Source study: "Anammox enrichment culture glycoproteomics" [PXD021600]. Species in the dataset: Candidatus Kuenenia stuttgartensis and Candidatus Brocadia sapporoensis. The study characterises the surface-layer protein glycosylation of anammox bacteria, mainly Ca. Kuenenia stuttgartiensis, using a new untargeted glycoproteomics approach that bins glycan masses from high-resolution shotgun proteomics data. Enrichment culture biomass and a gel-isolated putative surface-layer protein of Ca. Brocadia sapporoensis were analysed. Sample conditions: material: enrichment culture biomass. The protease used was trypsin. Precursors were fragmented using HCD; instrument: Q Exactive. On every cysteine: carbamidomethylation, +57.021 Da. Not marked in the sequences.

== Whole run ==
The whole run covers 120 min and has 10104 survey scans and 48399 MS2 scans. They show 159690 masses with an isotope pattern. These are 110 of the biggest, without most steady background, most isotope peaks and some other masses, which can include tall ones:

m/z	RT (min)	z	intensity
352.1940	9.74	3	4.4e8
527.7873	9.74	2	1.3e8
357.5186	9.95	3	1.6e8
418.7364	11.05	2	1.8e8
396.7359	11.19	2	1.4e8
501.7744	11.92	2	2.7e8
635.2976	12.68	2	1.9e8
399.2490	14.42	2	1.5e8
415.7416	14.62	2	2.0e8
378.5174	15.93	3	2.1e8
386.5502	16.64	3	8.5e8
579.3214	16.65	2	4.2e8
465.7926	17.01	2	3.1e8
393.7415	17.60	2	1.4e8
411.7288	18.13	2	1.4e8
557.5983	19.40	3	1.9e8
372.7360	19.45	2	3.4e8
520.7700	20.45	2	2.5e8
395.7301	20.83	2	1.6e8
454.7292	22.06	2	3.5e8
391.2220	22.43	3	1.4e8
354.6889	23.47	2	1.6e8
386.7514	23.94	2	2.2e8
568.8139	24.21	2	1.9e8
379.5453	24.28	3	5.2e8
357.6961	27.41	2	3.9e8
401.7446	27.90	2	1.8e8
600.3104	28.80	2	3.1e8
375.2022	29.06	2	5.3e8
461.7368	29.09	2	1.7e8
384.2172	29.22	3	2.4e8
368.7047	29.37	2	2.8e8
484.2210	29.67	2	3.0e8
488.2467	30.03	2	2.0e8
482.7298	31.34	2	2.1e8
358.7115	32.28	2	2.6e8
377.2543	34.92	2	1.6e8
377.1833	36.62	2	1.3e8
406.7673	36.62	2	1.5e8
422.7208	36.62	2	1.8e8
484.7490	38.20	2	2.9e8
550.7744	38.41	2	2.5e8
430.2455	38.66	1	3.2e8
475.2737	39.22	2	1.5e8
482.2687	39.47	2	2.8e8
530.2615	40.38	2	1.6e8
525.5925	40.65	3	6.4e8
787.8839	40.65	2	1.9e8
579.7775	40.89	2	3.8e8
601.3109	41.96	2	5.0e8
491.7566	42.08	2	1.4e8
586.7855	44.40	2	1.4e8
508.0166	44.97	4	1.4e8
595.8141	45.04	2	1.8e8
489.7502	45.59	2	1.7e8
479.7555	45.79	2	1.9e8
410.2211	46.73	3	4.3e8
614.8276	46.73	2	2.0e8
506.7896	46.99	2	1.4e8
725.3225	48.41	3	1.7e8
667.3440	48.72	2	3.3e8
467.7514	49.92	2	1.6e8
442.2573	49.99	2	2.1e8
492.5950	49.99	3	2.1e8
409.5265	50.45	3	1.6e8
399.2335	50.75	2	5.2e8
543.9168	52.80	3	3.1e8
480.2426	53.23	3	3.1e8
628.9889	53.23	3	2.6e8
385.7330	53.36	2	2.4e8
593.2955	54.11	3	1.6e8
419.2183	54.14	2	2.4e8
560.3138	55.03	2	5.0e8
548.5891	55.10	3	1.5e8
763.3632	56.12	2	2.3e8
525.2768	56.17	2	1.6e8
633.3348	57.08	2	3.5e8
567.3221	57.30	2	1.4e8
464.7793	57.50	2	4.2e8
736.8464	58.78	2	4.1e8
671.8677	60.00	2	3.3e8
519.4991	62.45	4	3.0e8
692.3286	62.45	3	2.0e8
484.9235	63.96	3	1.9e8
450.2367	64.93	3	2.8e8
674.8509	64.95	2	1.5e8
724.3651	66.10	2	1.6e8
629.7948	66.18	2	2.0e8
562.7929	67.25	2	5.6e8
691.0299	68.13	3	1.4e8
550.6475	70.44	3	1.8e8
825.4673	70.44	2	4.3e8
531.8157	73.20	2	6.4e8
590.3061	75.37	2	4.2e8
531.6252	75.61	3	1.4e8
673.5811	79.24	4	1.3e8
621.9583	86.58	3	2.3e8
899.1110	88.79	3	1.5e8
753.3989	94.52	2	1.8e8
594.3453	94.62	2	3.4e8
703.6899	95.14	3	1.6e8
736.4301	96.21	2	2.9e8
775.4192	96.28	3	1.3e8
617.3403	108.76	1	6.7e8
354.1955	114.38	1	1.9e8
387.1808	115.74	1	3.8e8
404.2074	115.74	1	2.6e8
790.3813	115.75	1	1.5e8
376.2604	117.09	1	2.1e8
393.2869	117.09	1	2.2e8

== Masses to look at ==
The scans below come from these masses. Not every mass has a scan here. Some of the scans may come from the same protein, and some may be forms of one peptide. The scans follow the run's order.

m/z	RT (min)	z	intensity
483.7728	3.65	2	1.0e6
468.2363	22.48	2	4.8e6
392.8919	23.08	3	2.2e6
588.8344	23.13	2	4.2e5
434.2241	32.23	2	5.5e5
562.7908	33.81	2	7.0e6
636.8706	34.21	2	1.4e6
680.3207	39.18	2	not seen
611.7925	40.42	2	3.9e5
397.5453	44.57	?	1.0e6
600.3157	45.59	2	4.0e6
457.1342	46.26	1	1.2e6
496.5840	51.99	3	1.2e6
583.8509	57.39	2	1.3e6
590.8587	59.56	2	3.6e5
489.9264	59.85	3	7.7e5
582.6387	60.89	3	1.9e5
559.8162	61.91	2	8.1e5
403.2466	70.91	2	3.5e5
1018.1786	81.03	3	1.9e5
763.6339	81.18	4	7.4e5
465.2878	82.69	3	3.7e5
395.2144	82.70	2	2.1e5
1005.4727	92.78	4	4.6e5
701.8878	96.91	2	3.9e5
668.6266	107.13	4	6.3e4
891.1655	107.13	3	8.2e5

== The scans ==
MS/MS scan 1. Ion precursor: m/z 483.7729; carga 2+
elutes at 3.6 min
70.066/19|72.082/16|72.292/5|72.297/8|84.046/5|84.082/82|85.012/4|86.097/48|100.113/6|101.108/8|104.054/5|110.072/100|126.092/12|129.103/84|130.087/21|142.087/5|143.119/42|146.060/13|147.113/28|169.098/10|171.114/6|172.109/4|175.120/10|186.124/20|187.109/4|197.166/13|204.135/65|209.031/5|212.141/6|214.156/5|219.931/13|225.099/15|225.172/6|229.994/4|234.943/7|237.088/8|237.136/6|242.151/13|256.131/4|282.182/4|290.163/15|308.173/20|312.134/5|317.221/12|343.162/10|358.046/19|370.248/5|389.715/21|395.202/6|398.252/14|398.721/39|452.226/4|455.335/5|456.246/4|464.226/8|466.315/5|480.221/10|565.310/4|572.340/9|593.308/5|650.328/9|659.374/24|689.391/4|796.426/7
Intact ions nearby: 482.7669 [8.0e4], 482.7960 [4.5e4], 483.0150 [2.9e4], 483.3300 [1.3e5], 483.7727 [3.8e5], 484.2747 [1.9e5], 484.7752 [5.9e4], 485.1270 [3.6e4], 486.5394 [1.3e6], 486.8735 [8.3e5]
What each peak is: y1 +K at 147.113; y2 +G at 204.135; y3 +I at 317.221; y6 +SPA at 572.340; y7 +S at 659.374; y8++ +H at 398.721; b2 +AV at 171.114; b3 +H at 308.173; b4 +S at 395.202; b7 +SPA at 650.328; y1-H2O at 129.103; y1-NH3 at 130.087; y2-H2O at 186.124; y2-NH3 at 187.109; y4-H2O at 370.248; y8-H2O++ at 389.715; b3-H2O at 290.163; b5-H2O at 464.226; a2 at 143.119; internal PA at 169.098; internal HS at 225.099; internal VH at 237.136; internal AIG at 242.151; internal SPA at 256.131; internal PAI at 282.182; internal HSS at 312.134; internal SSPA at 343.162; imm P at 70.066; imm V at 72.082; imm K-NH3 at 84.082; imm L/I at 86.097; imm K at 101.108; imm H at 110.072
Best hit: AVHSSPAIGK
Confidence: 0.99
Other contenders: none close
From: Cell surface protein (yxaL_3, A0A2C9CHV5, Kuenenia stuttgartiensis)

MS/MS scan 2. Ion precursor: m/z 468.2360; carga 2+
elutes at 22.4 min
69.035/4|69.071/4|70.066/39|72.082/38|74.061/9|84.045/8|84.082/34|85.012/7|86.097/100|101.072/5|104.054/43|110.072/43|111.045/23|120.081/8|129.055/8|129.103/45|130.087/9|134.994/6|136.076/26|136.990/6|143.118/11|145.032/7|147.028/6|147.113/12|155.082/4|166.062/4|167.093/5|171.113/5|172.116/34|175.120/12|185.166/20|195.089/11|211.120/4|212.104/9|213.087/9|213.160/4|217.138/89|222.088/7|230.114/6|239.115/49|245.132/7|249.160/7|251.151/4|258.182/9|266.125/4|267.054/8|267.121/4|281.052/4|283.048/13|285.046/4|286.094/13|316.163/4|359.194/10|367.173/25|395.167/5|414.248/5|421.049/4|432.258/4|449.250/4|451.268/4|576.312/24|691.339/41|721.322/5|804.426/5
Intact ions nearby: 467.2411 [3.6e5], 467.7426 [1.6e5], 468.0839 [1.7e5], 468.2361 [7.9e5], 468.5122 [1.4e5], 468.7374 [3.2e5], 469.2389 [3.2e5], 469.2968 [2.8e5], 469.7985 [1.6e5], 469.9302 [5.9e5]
What each peak is: y1 +R at 175.120; y4 +VAS at 432.258; y6 +GS at 576.312; y7 +D at 691.339; y8 +I at 804.426; b2 +MI at 245.132; y3-NH3 at 316.163; y4-H2O at 414.248; a2 at 217.138; imm V at 72.082; imm L/I at 86.097; imm M at 104.054
Best hit: MIDGSVASR
Confidence: 0.99
Other contenders: none close
From: ATP synthase subunit delta (atpH, A0A2C9CA50, Kuenenia stuttgartiensis)

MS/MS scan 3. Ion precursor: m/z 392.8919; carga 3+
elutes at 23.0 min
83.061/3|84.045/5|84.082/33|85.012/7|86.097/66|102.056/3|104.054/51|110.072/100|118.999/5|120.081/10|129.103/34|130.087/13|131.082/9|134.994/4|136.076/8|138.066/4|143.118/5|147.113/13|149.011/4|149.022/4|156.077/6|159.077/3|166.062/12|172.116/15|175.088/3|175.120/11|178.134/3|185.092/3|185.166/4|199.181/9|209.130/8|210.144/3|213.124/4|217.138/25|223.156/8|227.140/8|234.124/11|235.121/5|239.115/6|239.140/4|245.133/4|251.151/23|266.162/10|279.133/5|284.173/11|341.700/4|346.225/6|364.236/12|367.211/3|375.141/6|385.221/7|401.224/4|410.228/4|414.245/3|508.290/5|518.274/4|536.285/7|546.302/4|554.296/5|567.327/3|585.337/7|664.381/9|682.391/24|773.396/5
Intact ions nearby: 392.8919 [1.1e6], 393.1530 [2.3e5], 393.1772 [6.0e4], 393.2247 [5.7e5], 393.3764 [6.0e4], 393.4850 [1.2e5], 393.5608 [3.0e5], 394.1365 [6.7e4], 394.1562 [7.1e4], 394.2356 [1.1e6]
What each peak is: y1 +K at 147.113; y2 +H at 284.173; y3 +T at 385.221; y5 +SI at 585.337; y6 +P at 682.391; y6++ at 341.700; y7++ +H at 410.228; b2 +ML at 245.133; y1-H2O at 129.103; y1-NH3 at 130.087; y2-H2O at 266.162; y3-H2O at 367.211; y5-H2O at 567.327; y6-H2O at 664.381; y7-H2O++ at 401.224; a2 at 217.138; internal PS at 185.092; internal LH-CO at 223.156; internal HP at 235.121; internal TH at 239.115; internal LH at 251.151; internal LLH at 364.236; internal PSITH at 536.285; imm K-NH3 at 84.082; imm L/I at 86.097; imm M at 104.054; imm H at 110.072
Best hit: MLLHPSITHK
Confidence: 0.99
Other contenders: none close
From: ATP synthase subunit delta (atpH, A0A2C9CA50, Kuenenia stuttgartiensis)

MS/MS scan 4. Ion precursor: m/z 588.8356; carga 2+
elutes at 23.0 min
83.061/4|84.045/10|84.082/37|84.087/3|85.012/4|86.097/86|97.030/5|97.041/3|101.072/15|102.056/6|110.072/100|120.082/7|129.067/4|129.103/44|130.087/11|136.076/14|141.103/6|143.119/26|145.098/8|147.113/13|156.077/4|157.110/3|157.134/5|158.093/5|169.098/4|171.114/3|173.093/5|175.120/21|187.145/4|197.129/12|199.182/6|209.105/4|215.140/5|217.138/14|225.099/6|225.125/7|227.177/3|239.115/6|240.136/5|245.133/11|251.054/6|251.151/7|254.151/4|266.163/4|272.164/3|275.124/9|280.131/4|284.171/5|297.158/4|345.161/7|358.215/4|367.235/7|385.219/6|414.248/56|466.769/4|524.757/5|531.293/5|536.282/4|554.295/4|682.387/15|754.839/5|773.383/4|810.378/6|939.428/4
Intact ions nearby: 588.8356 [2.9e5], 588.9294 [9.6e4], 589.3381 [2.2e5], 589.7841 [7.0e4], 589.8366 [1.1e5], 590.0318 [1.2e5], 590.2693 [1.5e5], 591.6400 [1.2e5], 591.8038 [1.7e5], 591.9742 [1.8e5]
The same neutral mass as scan 3, at another charge and at about the same time. Shared peaks include that scan's b2, y1, y2, y3 and y6.
What each peak is: y1 +K at 147.113; y2 +H at 284.171; y3 +T at 385.219; y6 +PSI at 682.387; y8++ +LH at 466.769; b2 +ML at 245.133; b3 +L at 358.215; y1-H2O at 129.103; y1-NH3 at 130.087; y2-H2O at 266.163; a2 at 217.138; internal PSITH at 536.282; imm K-NH3 at 84.082; imm L/I at 86.097; imm H at 110.072
Best hit: MLLHPSITHK
Confidence: 0.98
Other contenders: none close
From: ATP synthase subunit delta (atpH, A0A2C9CA50, Kuenenia stuttgartiensis)

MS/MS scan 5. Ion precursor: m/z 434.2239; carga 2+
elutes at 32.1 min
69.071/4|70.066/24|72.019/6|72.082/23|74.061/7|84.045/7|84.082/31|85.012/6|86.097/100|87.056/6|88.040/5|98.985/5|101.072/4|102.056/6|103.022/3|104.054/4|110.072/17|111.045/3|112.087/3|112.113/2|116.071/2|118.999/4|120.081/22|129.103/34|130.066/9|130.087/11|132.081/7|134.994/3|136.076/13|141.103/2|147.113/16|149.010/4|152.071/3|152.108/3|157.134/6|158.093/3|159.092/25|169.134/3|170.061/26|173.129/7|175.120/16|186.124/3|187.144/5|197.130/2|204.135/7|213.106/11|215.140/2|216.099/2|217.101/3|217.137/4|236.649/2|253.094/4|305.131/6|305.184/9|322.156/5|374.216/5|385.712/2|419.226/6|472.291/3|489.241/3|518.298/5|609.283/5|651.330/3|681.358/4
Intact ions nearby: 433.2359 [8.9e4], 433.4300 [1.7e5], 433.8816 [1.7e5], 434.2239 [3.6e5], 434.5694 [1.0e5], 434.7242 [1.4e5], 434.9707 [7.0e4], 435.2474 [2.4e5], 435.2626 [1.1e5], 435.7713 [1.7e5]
What each peak is: y1 +K at 147.113; y2 +G at 204.135; y3 +T at 305.184; y4 +N at 419.226; y5 +V at 518.298; y6 +Y at 681.358; y1-H2O at 129.103; y1-NH3 at 130.087; y2-H2O at 186.124; a2 at 322.156; imm V at 72.082; imm T at 74.061; imm K-NH3 at 84.082; imm N at 87.056; imm Y at 136.076; imm W at 159.092
Best hit: WYVNTGK
Confidence: 0.99
Other contenders: none close
From: Cell surface protein (yxaL_3, A0A2C9CHV5, Kuenenia stuttgartiensis)

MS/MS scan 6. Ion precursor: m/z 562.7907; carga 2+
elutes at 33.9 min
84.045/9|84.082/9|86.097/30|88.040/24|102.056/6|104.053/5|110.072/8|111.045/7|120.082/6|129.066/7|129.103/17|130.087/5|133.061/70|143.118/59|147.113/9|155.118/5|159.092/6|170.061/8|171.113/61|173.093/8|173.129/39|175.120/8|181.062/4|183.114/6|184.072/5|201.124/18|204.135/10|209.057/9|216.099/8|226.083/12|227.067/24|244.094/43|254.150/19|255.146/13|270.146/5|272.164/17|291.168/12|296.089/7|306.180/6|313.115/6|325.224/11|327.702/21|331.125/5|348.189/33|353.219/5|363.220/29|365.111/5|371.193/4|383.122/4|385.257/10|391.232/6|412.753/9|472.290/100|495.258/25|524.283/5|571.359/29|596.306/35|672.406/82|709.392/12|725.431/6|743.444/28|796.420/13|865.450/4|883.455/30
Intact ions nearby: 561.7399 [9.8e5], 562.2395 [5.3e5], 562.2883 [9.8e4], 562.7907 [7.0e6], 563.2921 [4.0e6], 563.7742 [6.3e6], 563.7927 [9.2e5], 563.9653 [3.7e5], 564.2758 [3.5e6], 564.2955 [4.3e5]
What each peak is: -
Best hit: unassigned
Several fragments fit a peptide of similar m/z: DQSSITFGSGK, 2+, precursor 563.77. Ions: y1 at 147.113; y2 at 204.135; b2 at 244.094; y3 at 291.168; b3 at 331.125; y4 at 348.189; y5 at 495.258; y6 at 596.306; y7 at 709.392; y8 at 796.420; y9 at 883.455

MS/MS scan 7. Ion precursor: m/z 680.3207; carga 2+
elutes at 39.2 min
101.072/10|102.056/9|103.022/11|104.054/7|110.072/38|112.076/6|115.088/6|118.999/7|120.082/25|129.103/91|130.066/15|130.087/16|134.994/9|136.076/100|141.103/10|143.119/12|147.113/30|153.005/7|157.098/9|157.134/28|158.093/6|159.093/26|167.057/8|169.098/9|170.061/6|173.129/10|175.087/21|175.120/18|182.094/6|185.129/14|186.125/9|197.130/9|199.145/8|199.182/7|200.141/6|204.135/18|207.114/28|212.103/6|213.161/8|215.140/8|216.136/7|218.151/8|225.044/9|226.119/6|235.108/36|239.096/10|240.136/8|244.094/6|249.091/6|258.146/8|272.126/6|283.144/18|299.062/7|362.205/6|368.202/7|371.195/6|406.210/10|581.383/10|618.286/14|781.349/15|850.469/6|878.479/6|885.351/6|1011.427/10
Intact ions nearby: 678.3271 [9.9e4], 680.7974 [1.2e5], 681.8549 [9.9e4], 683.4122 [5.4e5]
What each peak is: y1 +K at 147.113; y6 at 618.286; y7 +Y at 781.349; b2 +YA at 235.108; y1-H2O at 129.103; y1-NH3 at 130.087; y2-H2O at 258.146; a2 at 207.114; imm E at 102.056; imm Y at 136.076
Best hit: YALTEYGGNNEK with an M+1 precursor
Confidence: 0.90
Other contenders: none close
From: Putative ATP-dependent RNA helicase (RNA polymerase associated protein) (HepA, Q1Q3F1, Kuenenia stuttgartiensis)

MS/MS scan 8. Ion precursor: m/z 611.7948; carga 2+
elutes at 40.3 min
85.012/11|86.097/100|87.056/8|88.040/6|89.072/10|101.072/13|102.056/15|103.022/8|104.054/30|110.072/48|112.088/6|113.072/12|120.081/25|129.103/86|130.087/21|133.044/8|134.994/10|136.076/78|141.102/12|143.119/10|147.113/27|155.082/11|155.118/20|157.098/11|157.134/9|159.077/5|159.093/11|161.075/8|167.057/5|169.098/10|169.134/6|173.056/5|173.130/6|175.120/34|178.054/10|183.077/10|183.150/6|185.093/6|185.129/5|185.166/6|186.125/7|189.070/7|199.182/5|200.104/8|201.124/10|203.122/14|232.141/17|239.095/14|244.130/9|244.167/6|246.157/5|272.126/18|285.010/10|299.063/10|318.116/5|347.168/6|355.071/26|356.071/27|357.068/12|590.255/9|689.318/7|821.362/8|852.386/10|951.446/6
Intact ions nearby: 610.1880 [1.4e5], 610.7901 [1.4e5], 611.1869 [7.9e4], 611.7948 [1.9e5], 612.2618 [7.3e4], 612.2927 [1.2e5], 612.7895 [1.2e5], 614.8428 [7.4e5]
What each peak is: y1 +R at 175.120; y2 +G at 232.141; y3 +N[Deamidated] at 347.168; y6 +GAD at 590.255; y7 +V at 689.318; y8 +Y at 852.386; y9 +V at 951.446; b2 +DG at 173.056; b3 +V at 272.126; a1 at 88.040; a3 at 244.130; imm R-NH3 at 112.088; imm Y at 136.076
Best hit: DGVVYVGADN[Deamidated]GR
Confidence: 0.85
Other contenders: none close
From: Cell surface protein (yxaL_3, A0A2C9CHV5, Kuenenia stuttgartiensis)

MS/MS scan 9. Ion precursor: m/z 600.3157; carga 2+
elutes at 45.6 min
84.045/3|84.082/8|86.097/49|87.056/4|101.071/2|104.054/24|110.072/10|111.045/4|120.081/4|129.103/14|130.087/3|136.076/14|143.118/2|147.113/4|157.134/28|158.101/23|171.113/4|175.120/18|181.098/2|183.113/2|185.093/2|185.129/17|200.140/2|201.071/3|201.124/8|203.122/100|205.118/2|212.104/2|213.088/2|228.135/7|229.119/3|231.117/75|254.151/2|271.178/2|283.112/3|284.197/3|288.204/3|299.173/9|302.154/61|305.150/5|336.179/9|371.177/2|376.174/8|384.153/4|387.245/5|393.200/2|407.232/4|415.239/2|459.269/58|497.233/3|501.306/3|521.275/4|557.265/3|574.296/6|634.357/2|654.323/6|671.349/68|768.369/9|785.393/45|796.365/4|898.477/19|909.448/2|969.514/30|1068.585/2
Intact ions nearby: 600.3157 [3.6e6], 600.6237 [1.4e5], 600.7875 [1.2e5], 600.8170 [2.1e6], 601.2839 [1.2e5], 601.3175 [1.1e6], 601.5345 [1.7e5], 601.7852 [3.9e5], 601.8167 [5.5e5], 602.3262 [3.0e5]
What each peak is: y1 +R at 175.120; y2 +I at 288.204; y4 +GN at 459.269; y5 +D at 574.296; y6 +P at 671.349; y6++ at 336.179; y7 +N at 785.393; y7++ at 393.200; y8 +I at 898.477; y9 +A at 969.514; y10 +V at 1068.585; b2 +MV at 231.117; b3 +A at 302.154; b4 +I at 415.239; y2-NH3 at 271.178; y5-NH3 at 557.265; y6-NH3 at 654.323; y7-NH3 at 768.369; a2 at 203.122; a4 at 387.245; internal VA-CO at 143.118; internal AI-CO at 157.134; internal VA at 171.113; internal PD-CO at 185.093; internal AI at 185.129; internal IN-CO at 200.140; internal NP at 212.104; internal PD at 213.088; internal IN at 228.135; internal VAI at 284.197; internal AIN at 299.173; internal NPDG at 384.153; imm L/I at 86.097; imm N at 87.056; imm M at 104.054
Best hit: MVAINPDGNIR
Confidence: 0.99
Other contenders: none close
From: Cell surface protein (yxaL_3, A0A2C9CHV5, Kuenenia stuttgartiensis)

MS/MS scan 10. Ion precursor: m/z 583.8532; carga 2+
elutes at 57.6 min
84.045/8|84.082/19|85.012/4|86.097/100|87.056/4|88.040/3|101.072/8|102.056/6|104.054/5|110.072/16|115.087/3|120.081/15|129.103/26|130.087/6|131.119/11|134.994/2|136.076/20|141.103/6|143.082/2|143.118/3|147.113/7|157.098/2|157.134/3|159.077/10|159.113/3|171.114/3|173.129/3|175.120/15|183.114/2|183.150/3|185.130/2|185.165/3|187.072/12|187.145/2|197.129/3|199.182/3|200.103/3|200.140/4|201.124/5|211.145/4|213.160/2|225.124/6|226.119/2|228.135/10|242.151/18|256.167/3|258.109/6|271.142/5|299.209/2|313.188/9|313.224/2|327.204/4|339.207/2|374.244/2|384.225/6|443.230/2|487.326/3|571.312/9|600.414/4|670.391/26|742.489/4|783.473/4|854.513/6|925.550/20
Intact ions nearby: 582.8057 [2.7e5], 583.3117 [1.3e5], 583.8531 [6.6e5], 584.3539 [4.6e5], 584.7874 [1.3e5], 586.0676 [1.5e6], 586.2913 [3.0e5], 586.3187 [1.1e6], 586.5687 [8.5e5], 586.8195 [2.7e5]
What each peak is: y1 +R at 175.120; y6 at 670.391; y7 +I at 783.473; y8 +A at 854.513; y9 +A at 925.550; b2 +IQ at 242.151; b3 +A at 313.188; b4 +A at 384.225; y4-NH3 at 443.230; b2-NH3 at 225.124; internal AA-CO at 115.087; internal VG-CO at 129.103; internal AA at 143.082; internal VG at 157.098; internal AI-CO at 157.134; internal GE-CO at 159.077; internal IP-CO at 183.150; internal AI at 185.130; internal IV-CO at 185.165; internal GE at 187.072; internal QA at 200.103; internal IP at 211.145; internal IV at 213.160; internal AAI at 256.167; internal QAA at 271.142; imm E-H2O at 84.045; imm L/I at 86.097; imm Q at 101.072; imm E at 102.056
Best hit: IQAAIPIVGER
Confidence: 0.99
Other contenders: none close
From: ATP synthase subunit delta (atpH, A0A2C9CA50, Kuenenia stuttgartiensis)

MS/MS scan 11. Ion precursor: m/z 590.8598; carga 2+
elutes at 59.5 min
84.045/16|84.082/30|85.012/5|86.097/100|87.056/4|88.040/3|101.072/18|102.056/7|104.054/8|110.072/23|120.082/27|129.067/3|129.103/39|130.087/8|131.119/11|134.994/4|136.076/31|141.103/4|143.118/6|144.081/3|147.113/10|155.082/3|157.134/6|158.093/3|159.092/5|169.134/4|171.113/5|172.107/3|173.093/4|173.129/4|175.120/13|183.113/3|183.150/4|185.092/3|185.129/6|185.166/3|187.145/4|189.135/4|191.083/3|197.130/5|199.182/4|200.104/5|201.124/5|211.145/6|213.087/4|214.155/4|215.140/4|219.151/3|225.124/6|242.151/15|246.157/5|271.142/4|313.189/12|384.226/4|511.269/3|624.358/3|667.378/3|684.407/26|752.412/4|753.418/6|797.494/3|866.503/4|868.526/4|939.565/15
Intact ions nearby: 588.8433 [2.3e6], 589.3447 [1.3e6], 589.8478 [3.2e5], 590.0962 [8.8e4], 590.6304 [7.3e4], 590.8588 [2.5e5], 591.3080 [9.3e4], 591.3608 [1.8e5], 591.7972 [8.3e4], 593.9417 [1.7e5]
Relative to scan 10, this peptide measures about 14.01 Da heavier. Recurring here: scan 10's b2, b3, b4 and y1. Moved by the same mass: scan 10's y6 to 684.407, y7 to 797.494, y8 to 868.526, y9 to 939.565.
What each peak is: y1 +R at 175.120; y6 at 684.407; y7 +I at 797.494; y8 +A at 868.526; y9 +A at 939.565; b2 +IQ at 242.151; b3 +A at 313.189; b4 +A at 384.226; y1-NH3 at 158.093; y6-NH3 at 667.378; b2-NH3 at 225.124; a2 at 214.155; internal QAA at 271.142; imm Q-NH3 at 84.045; imm L/I at 86.097; imm Q at 101.072
Best hit: IQAAIPIVGE[Methyl]R
Confidence: 0.80
Other contenders: none close
From: ATP synthase subunit delta (atpH, A0A2C9CA50, Kuenenia stuttgartiensis), if the peptide is right

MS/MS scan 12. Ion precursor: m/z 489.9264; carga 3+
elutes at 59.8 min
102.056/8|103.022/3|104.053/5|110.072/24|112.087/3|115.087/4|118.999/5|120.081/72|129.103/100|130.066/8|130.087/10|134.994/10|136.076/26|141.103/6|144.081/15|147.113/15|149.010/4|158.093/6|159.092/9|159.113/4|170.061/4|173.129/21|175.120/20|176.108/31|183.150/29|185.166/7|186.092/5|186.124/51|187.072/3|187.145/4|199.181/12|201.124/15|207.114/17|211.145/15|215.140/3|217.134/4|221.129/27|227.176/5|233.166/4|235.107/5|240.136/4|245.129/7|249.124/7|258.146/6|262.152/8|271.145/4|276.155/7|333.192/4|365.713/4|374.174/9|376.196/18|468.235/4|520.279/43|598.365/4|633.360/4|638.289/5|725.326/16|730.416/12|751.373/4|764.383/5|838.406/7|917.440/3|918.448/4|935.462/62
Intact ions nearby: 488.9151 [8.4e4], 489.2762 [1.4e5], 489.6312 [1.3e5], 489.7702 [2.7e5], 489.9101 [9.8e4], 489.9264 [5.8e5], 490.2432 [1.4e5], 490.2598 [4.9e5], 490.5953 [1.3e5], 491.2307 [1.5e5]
What each peak is: y1 +R at 175.120; y2 +S at 262.152; y3 +N at 376.196; y5 +FD at 638.289; y6 +S at 725.326; y7 +L at 838.406; y8 +P at 935.462; y8++ at 468.235; b2 +IS at 201.124; y1-NH3 at 158.093; y2-NH3 at 245.129; a2 at 173.129; internal FGK at 333.192; imm R-NH3 at 112.087; imm F at 120.081
Best hit: ISFGKPLSFDNSR
Confidence: 0.98
Other contenders: none close
From: 1-acyl-sn-glycerol-3-phosphate acyltransferase (KSMBR1_2424, A0A2C9CGV1, Kuenenia stuttgartiensis)

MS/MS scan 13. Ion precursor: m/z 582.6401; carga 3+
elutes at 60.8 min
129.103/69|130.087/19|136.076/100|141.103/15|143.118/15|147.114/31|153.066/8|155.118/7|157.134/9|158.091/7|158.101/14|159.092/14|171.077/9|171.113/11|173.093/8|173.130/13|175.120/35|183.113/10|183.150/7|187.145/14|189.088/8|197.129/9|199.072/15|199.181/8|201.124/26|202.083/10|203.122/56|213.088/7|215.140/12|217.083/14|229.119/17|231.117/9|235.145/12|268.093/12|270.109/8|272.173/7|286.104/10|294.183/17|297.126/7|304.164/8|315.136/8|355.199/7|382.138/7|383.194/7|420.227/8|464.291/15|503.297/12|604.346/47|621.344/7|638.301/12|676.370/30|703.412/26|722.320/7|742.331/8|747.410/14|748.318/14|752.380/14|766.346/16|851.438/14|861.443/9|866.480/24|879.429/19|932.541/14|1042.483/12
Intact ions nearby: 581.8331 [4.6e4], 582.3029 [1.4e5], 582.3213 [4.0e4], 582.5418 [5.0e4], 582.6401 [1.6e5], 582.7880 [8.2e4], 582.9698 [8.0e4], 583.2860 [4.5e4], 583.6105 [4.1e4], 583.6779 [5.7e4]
What each peak is: y1 +R at 175.120; y4 +NTL at 503.297; y5 +T at 604.346; y6 +V at 703.412; y7 +Y at 866.480; b2 +TD at 217.083; b6 at 766.346; b7 +I at 879.429; b8 +Y at 1042.483; y1-NH3 at 158.091; b2-H2O at 199.072; a2 at 189.088; imm Y at 136.076
Best hit: TDREYTIYVTNTLR with an M+1 precursor
Confidence: 0.99
Other contenders: none close
From: 1-acyl-sn-glycerol-3-phosphate acyltransferase (KSMBR1_2424, A0A2C9CGV1, Kuenenia stuttgartiensis)

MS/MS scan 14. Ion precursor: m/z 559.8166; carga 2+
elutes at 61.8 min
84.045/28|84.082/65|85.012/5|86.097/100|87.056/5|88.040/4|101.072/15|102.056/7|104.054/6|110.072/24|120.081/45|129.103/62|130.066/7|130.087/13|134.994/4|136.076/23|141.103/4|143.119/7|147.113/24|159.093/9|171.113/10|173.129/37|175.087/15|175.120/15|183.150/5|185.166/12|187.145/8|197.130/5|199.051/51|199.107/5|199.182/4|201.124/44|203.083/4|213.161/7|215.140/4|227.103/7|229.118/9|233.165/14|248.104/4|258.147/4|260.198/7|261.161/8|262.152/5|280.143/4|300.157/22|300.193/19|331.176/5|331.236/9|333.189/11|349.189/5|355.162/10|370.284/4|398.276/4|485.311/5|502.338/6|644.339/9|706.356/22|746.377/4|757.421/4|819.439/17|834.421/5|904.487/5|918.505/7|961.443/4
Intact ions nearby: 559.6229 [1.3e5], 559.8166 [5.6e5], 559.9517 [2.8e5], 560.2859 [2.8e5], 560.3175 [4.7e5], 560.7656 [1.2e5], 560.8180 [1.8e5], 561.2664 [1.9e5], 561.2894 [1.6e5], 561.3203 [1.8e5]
What each peak is: y1 +R at 175.120; y3 +GT at 333.189; y5++ +PE at 280.143; y6 +F at 706.356; y7 +I at 819.439; y8 +V at 918.505; b2 +SL at 201.124; b3 +V at 300.193; a2 at 173.129; imm E-H2O at 84.045; imm L/I at 86.097; imm E at 102.056; imm F at 120.081
Best hit: SLVIFPEGTR
Confidence: 0.50
Other contenders: SIVIFPEGTR, probability 0.50
From: 1-acyl-sn-glycerol-3-phosphate acyltransferase (KSMBR1_2424, A0A2C9CGV1, Kuenenia stuttgartiensis)

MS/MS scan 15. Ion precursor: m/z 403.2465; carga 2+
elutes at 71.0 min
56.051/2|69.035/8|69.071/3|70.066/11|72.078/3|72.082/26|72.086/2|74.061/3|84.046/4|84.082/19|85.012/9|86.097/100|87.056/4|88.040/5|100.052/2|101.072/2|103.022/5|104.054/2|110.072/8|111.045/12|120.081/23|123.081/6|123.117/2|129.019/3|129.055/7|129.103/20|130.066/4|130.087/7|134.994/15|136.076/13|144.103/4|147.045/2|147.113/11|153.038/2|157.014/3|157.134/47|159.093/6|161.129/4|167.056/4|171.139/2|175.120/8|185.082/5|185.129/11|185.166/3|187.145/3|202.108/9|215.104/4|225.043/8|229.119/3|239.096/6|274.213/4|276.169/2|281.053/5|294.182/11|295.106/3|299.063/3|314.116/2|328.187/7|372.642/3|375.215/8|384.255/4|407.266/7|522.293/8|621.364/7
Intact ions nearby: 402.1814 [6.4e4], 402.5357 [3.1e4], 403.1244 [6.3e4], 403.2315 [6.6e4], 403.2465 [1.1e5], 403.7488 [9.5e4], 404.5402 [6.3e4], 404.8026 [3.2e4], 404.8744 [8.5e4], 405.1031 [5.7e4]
What each peak is: y1 +K at 147.113; y2 +F at 294.182; y3 +L at 407.266; y4 +D at 522.293; y5 +V at 621.364; b2 +AL at 185.129; y1-H2O at 129.103; y1-NH3 at 130.087; y2-H2O at 276.169; a2 at 157.134; internal VD at 215.104; internal DL at 229.119; internal LVD at 328.187; imm V at 72.082; imm K-NH3 at 84.082; imm L/I at 86.097; imm D at 88.040; imm F at 120.081
Best hit: ALVDLFK
Confidence: 0.99
Other contenders: none close
From: Putative ATP-dependent RNA helicase (RNA polymerase associated protein) (HepA, Q1Q3F1, Kuenenia stuttgartiensis)

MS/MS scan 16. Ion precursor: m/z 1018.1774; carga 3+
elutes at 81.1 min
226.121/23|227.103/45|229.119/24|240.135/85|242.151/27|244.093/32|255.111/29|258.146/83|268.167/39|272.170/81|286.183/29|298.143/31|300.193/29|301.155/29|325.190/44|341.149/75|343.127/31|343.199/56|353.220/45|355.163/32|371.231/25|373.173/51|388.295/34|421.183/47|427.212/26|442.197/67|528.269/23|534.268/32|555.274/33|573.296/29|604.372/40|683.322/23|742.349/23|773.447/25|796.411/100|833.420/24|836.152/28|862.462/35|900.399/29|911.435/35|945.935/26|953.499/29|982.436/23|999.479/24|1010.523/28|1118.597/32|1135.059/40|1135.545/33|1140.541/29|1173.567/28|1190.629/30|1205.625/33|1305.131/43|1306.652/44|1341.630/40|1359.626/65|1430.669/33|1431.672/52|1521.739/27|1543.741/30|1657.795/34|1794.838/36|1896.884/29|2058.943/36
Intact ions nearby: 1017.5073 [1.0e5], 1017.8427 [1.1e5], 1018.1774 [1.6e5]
What each peak is: y3 +HDR at 427.212; y4 +Q at 555.274; y5 +Q at 683.322; y6 +L at 796.411; y7 +D at 911.435; y9 +YV at 1173.567; y11 +GE at 1359.626; y12 +A at 1430.669; y13 +L at 1543.741; y14 +N at 1657.795; y15 +H at 1794.838; y17 +YT at 2058.943; y19++ +PI at 1135.059; y22++ +PEN at 1305.131; b3 +AVS at 258.146; b4 +L at 371.231; y11-H2O at 1341.630; y25-H2O++ at 1431.672; b3-H2O at 240.135; b4-H2O at 353.220; internal LAG at 242.151; internal APE at 298.143; internal VSL at 300.193; internal NPI at 325.190; internal PEN at 341.149
Best hit: AVSLAPENPIYTHNLAGEYVDLQQHDR with an M+2 precursor
Confidence: 0.99
Other contenders: none close
From: Putative membrane protein (KsCSTR_49040, Q1PVJ3, Kuenenia stuttgartiensis)

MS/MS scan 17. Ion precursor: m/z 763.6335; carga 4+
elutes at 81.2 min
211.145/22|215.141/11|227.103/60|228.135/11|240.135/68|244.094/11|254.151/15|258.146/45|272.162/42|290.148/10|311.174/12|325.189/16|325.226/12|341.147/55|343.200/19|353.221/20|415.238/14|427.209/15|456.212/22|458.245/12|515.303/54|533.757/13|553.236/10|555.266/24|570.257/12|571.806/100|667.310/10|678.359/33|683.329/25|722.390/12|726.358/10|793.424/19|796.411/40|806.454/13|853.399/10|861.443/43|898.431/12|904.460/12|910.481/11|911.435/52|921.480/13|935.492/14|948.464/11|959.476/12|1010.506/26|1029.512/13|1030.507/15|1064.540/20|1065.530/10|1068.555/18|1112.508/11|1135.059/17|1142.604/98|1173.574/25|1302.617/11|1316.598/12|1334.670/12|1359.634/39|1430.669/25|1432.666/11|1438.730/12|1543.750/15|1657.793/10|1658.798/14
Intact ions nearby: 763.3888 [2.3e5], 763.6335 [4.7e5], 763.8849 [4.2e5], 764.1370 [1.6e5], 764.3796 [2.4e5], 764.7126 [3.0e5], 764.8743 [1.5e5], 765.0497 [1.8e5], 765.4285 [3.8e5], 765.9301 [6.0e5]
What each peak is: y2 +DR at 290.148; y3 +H at 427.209; y4 +Q at 555.266; y5 +Q at 683.329; y6 +L at 796.411; y7 +D at 911.435; y8 +V at 1010.506; y9 +Y at 1173.574; y10 +E at 1302.617; y11 +G at 1359.634; y12 +A at 1430.669; y13 +L at 1543.750; y14 +N at 1657.793; y16++ +TH at 948.464; y19++ +PIY at 1135.059; b3 +AVS at 258.146; b26+++ at 959.476; b3-H2O at 240.135; b4-H2O at 353.221; b9-H2O at 861.443; internal SLA-H2O at 254.151; internal SLA at 272.162; internal NPI at 325.189; internal PEN at 341.147; internal PIYTHN at 726.358; y14 13C at 1658.798
Best hit: AVSLAPENPIYTHNLAGEYVDLQQHDR with an M+1 precursor
Confidence: 0.95
Other contenders: none close
From: Putative membrane protein (KsCSTR_49040, Q1PVJ3, Kuenenia stuttgartiensis)

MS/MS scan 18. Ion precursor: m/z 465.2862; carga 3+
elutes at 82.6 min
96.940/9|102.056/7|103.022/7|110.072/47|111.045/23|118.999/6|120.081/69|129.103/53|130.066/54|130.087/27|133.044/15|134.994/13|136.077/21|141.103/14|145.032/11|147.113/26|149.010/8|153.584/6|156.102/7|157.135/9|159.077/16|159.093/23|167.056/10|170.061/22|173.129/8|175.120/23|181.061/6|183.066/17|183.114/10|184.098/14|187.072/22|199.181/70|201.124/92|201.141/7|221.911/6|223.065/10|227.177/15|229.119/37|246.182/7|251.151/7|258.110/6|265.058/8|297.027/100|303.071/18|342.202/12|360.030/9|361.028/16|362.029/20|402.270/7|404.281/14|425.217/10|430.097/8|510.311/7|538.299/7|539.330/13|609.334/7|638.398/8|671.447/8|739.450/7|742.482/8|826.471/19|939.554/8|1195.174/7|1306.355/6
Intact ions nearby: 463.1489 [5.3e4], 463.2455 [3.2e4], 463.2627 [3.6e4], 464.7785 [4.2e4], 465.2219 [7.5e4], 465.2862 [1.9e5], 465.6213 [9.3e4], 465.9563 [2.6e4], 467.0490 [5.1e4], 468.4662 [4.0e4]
What each peak is: y1 +K at 147.113; y4 +LAA at 402.270; y5 +H at 539.330; y6 +V at 638.398; y7 +T at 739.450; y8 +S at 826.471; y9 +L at 939.554; b2 +LL at 227.177; b3 +D at 342.202; y1-H2O at 129.103; y1-NH3 at 130.087; y2-NH3 at 201.124; a2 at 199.181; internal STVH at 425.217; imm H at 110.072
Best hit: LLDLLSTVHLAAK
Confidence: 0.99
Other contenders: none close
From: Putative ATP-dependent RNA helicase (RNA polymerase associated protein) (HepA, Q1Q3F1, Kuenenia stuttgartiensis)

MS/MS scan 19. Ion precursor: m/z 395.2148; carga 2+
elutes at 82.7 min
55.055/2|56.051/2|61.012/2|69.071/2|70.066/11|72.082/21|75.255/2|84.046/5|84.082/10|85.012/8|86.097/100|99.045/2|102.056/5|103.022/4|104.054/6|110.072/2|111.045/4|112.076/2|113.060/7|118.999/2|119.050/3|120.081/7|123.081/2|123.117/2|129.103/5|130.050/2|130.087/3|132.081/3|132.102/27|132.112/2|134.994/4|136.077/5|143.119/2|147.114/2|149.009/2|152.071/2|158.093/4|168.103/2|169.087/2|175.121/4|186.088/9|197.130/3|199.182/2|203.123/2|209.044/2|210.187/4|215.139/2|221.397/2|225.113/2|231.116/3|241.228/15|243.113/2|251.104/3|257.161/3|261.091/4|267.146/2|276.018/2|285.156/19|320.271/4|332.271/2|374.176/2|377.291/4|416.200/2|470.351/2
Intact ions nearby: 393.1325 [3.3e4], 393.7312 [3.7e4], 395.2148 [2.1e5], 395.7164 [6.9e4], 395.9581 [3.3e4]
What each peak is: -
Best hit: unidentified

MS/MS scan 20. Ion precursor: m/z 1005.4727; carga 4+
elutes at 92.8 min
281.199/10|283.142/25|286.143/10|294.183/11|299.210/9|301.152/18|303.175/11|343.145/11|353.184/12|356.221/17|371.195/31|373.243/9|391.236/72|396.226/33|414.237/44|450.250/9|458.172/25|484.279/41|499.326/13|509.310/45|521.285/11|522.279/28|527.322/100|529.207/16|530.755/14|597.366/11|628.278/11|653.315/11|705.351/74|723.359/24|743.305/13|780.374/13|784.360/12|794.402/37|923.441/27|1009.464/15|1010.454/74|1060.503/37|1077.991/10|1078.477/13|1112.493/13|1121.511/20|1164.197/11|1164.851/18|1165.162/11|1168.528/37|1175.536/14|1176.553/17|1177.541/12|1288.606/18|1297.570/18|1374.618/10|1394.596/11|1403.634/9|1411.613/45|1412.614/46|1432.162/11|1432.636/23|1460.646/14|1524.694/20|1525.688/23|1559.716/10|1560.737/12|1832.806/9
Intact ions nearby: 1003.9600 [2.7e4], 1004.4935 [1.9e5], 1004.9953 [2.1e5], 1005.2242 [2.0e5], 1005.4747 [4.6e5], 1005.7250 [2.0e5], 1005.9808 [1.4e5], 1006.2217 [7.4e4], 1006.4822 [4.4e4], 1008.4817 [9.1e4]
What each peak is: -
Best hit: unknown
Several fragments fit a peptide of similar m/z: IIEQINEGTPEMMMPFK, 2+, precursor 1004.49. Ions: y2 at 294.183; y3 at 391.236; b4 at 484.279; y5 at 653.315; y6 at 784.360; y8 at 1010.454; y10 at 1168.528; y11 at 1297.570; y12 at 1411.613; y13 at 1524.694

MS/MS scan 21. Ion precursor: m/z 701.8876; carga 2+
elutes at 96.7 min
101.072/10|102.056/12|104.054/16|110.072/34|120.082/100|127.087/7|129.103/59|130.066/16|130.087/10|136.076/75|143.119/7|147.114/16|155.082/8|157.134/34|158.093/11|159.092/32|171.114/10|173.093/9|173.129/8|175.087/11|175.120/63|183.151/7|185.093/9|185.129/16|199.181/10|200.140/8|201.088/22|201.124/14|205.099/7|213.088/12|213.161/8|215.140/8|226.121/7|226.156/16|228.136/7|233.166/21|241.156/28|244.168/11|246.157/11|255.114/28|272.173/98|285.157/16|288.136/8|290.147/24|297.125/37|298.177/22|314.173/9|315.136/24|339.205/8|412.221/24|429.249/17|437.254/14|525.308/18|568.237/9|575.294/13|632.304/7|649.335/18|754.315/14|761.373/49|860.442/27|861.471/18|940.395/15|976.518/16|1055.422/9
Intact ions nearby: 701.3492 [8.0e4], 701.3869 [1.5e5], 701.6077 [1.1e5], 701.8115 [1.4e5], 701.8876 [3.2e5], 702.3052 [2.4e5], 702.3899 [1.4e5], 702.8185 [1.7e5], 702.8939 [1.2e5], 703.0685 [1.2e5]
What each peak is: y1 +R at 175.120; y3 +VY at 437.254; y5 +PD at 649.335; y8 +DVI at 976.518; b2 +EA at 201.088; b3 +L at 314.173; y1-NH3 at 158.093; y5-NH3 at 632.304; a1 at 102.056; a2 at 173.093; imm Y at 136.076
Best hit: EALLDVIPDVYR
Confidence: 0.99
Other contenders: none close
From: ATP synthase subunit delta (atpH, A0A2C9CA50, Kuenenia stuttgartiensis)

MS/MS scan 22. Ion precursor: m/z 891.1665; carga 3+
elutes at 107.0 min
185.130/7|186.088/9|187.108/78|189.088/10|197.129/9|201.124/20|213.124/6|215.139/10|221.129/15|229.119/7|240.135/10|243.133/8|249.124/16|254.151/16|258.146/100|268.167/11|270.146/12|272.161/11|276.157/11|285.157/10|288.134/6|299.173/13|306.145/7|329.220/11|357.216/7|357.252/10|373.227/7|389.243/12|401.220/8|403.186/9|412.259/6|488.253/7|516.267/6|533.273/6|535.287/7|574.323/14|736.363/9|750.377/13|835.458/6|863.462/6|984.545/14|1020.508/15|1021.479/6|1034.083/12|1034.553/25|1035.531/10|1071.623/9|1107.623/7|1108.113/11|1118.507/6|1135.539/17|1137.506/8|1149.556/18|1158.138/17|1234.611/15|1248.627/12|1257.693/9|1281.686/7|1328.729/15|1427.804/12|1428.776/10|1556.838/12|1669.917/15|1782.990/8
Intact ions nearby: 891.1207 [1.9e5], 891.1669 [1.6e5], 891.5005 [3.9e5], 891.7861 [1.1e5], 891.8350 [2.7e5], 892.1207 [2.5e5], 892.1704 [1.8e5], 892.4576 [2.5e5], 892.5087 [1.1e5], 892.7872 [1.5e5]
What each peak is: y2 +EK at 276.157; y3 +I at 389.243; y5 +GQ at 574.323; y9 at 1071.623; y11 +AD at 1257.693; y12 +A at 1328.729; y13 +V at 1427.804; y14 +E at 1556.838; y15 +L at 1669.917; y15++ at 835.458; y16 +L at 1782.990; y18++ +NA at 984.545; y19++ +V at 1034.083; y20++ +F at 1107.623; y21++ +T at 1158.138; b2 +SV at 187.108; b3 +A at 258.146; b4 +V at 357.216; b3-H2O at 240.135; a4 at 329.220; internal AL at 185.130; internal NA at 186.088; internal VT at 201.124; internal LE-CO at 215.139; internal TF-CO at 221.129; internal EV at 229.119; internal LE at 243.133; internal TF at 249.124; internal AVT-H2O at 254.151; internal AVT at 272.161; internal VNA at 285.157; internal NAL at 299.173; internal NALL at 412.259
Best hit: SVAVTFVNALLEVAADRDLLGQIEK
Confidence: 0.99
Other contenders: none close
From: ATP synthase subunit delta (atpH, A0A2C9CA50, Kuenenia stuttgartiensis)

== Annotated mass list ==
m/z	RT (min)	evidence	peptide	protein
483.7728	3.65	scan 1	AVHSSPAIGK	Cell surface protein (A0A2C9CHV5)
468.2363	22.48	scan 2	MIDGSVASR	atpH
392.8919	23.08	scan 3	MLLHPSITHK	atpH
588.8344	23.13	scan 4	MLLHPSITHK	atpH
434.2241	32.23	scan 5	WYVNTGK	Cell surface protein (A0A2C9CHV5)
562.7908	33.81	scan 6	unlabelled	-
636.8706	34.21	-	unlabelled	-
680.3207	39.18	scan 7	YALTEYGGNNEK with an M+1 precursor	HepA
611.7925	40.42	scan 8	DGVVYVGADN[Deamidated]GR	Cell surface protein (A0A2C9CHV5)
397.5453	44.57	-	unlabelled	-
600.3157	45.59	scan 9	MVAINPDGNIR	Cell surface protein (A0A2C9CHV5)
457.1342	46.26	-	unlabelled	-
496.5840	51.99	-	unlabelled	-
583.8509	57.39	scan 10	IQAAIPIVGER	atpH
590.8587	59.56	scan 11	IQAAIPIVGE[Methyl]R (uncertain)	atpH, if the peptide is right
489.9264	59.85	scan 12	ISFGKPLSFDNSR	1-acyl-sn-glycerol-3-phosphate acyltransferase (A0A2C9CGV1)
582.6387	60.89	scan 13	TDREYTIYVTNTLR with an M+1 precursor	1-acyl-sn-glycerol-3-phosphate acyltransferase (A0A2C9CGV1)
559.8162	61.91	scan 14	SLVIFPEGTR (I or L uncertain)	1-acyl-sn-glycerol-3-phosphate acyltransferase (A0A2C9CGV1)
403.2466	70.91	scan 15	ALVDLFK	HepA
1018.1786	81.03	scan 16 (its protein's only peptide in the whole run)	AVSLAPENPIYTHNLAGEYVDLQQHDR with an M+2 precursor	Putative membrane protein (Q1PVJ3) (rests on one peptide)
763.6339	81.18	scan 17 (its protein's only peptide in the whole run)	AVSLAPENPIYTHNLAGEYVDLQQHDR with an M+1 precursor	Putative membrane protein (Q1PVJ3) (rests on one peptide)
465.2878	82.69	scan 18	LLDLLSTVHLAAK	HepA
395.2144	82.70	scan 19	unlabelled	-
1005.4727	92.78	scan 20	unlabelled	-
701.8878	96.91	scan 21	EALLDVIPDVYR	atpH
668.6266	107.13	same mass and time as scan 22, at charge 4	SVAVTFVNALLEVAADRDLLGQIEK	atpH
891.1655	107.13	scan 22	SVAVTFVNALLEVAADRDLLGQIEK	atpH

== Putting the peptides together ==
- Scans 1, 5, 8 and 9: 4 peptides of Cell surface protein (yxaL_3, A0A2C9CHV5, Kuenenia stuttgartiensis). These scans cover residues 239-278 of its 388 residues.
- Scans 2, 3, 4, 10, 21 and 22: 5 peptides of ATP synthase subunit delta (atpH, A0A2C9CA50, Kuenenia stuttgartiensis). These scans cover residues 5-29, 47-56, 87-98, 112-122 and 160-168 of its 182 residues. Scan 11 may belong here too.
- Scans 7, 15 and 18: 3 peptides of Putative ATP-dependent RNA helicase (RNA polymerase associated protein) (HepA, Q1Q3F1, Kuenenia stuttgartiensis). These scans cover residues 198-222 and 877-883 of its 886 residues.
- Scans 12, 13 and 14: 3 peptides of 1-acyl-sn-glycerol-3-phosphate acyltransferase (KSMBR1_2424, A0A2C9CGV1, Kuenenia stuttgartiensis). These scans cover residues 155-164 and 216-242 of its 249 residues.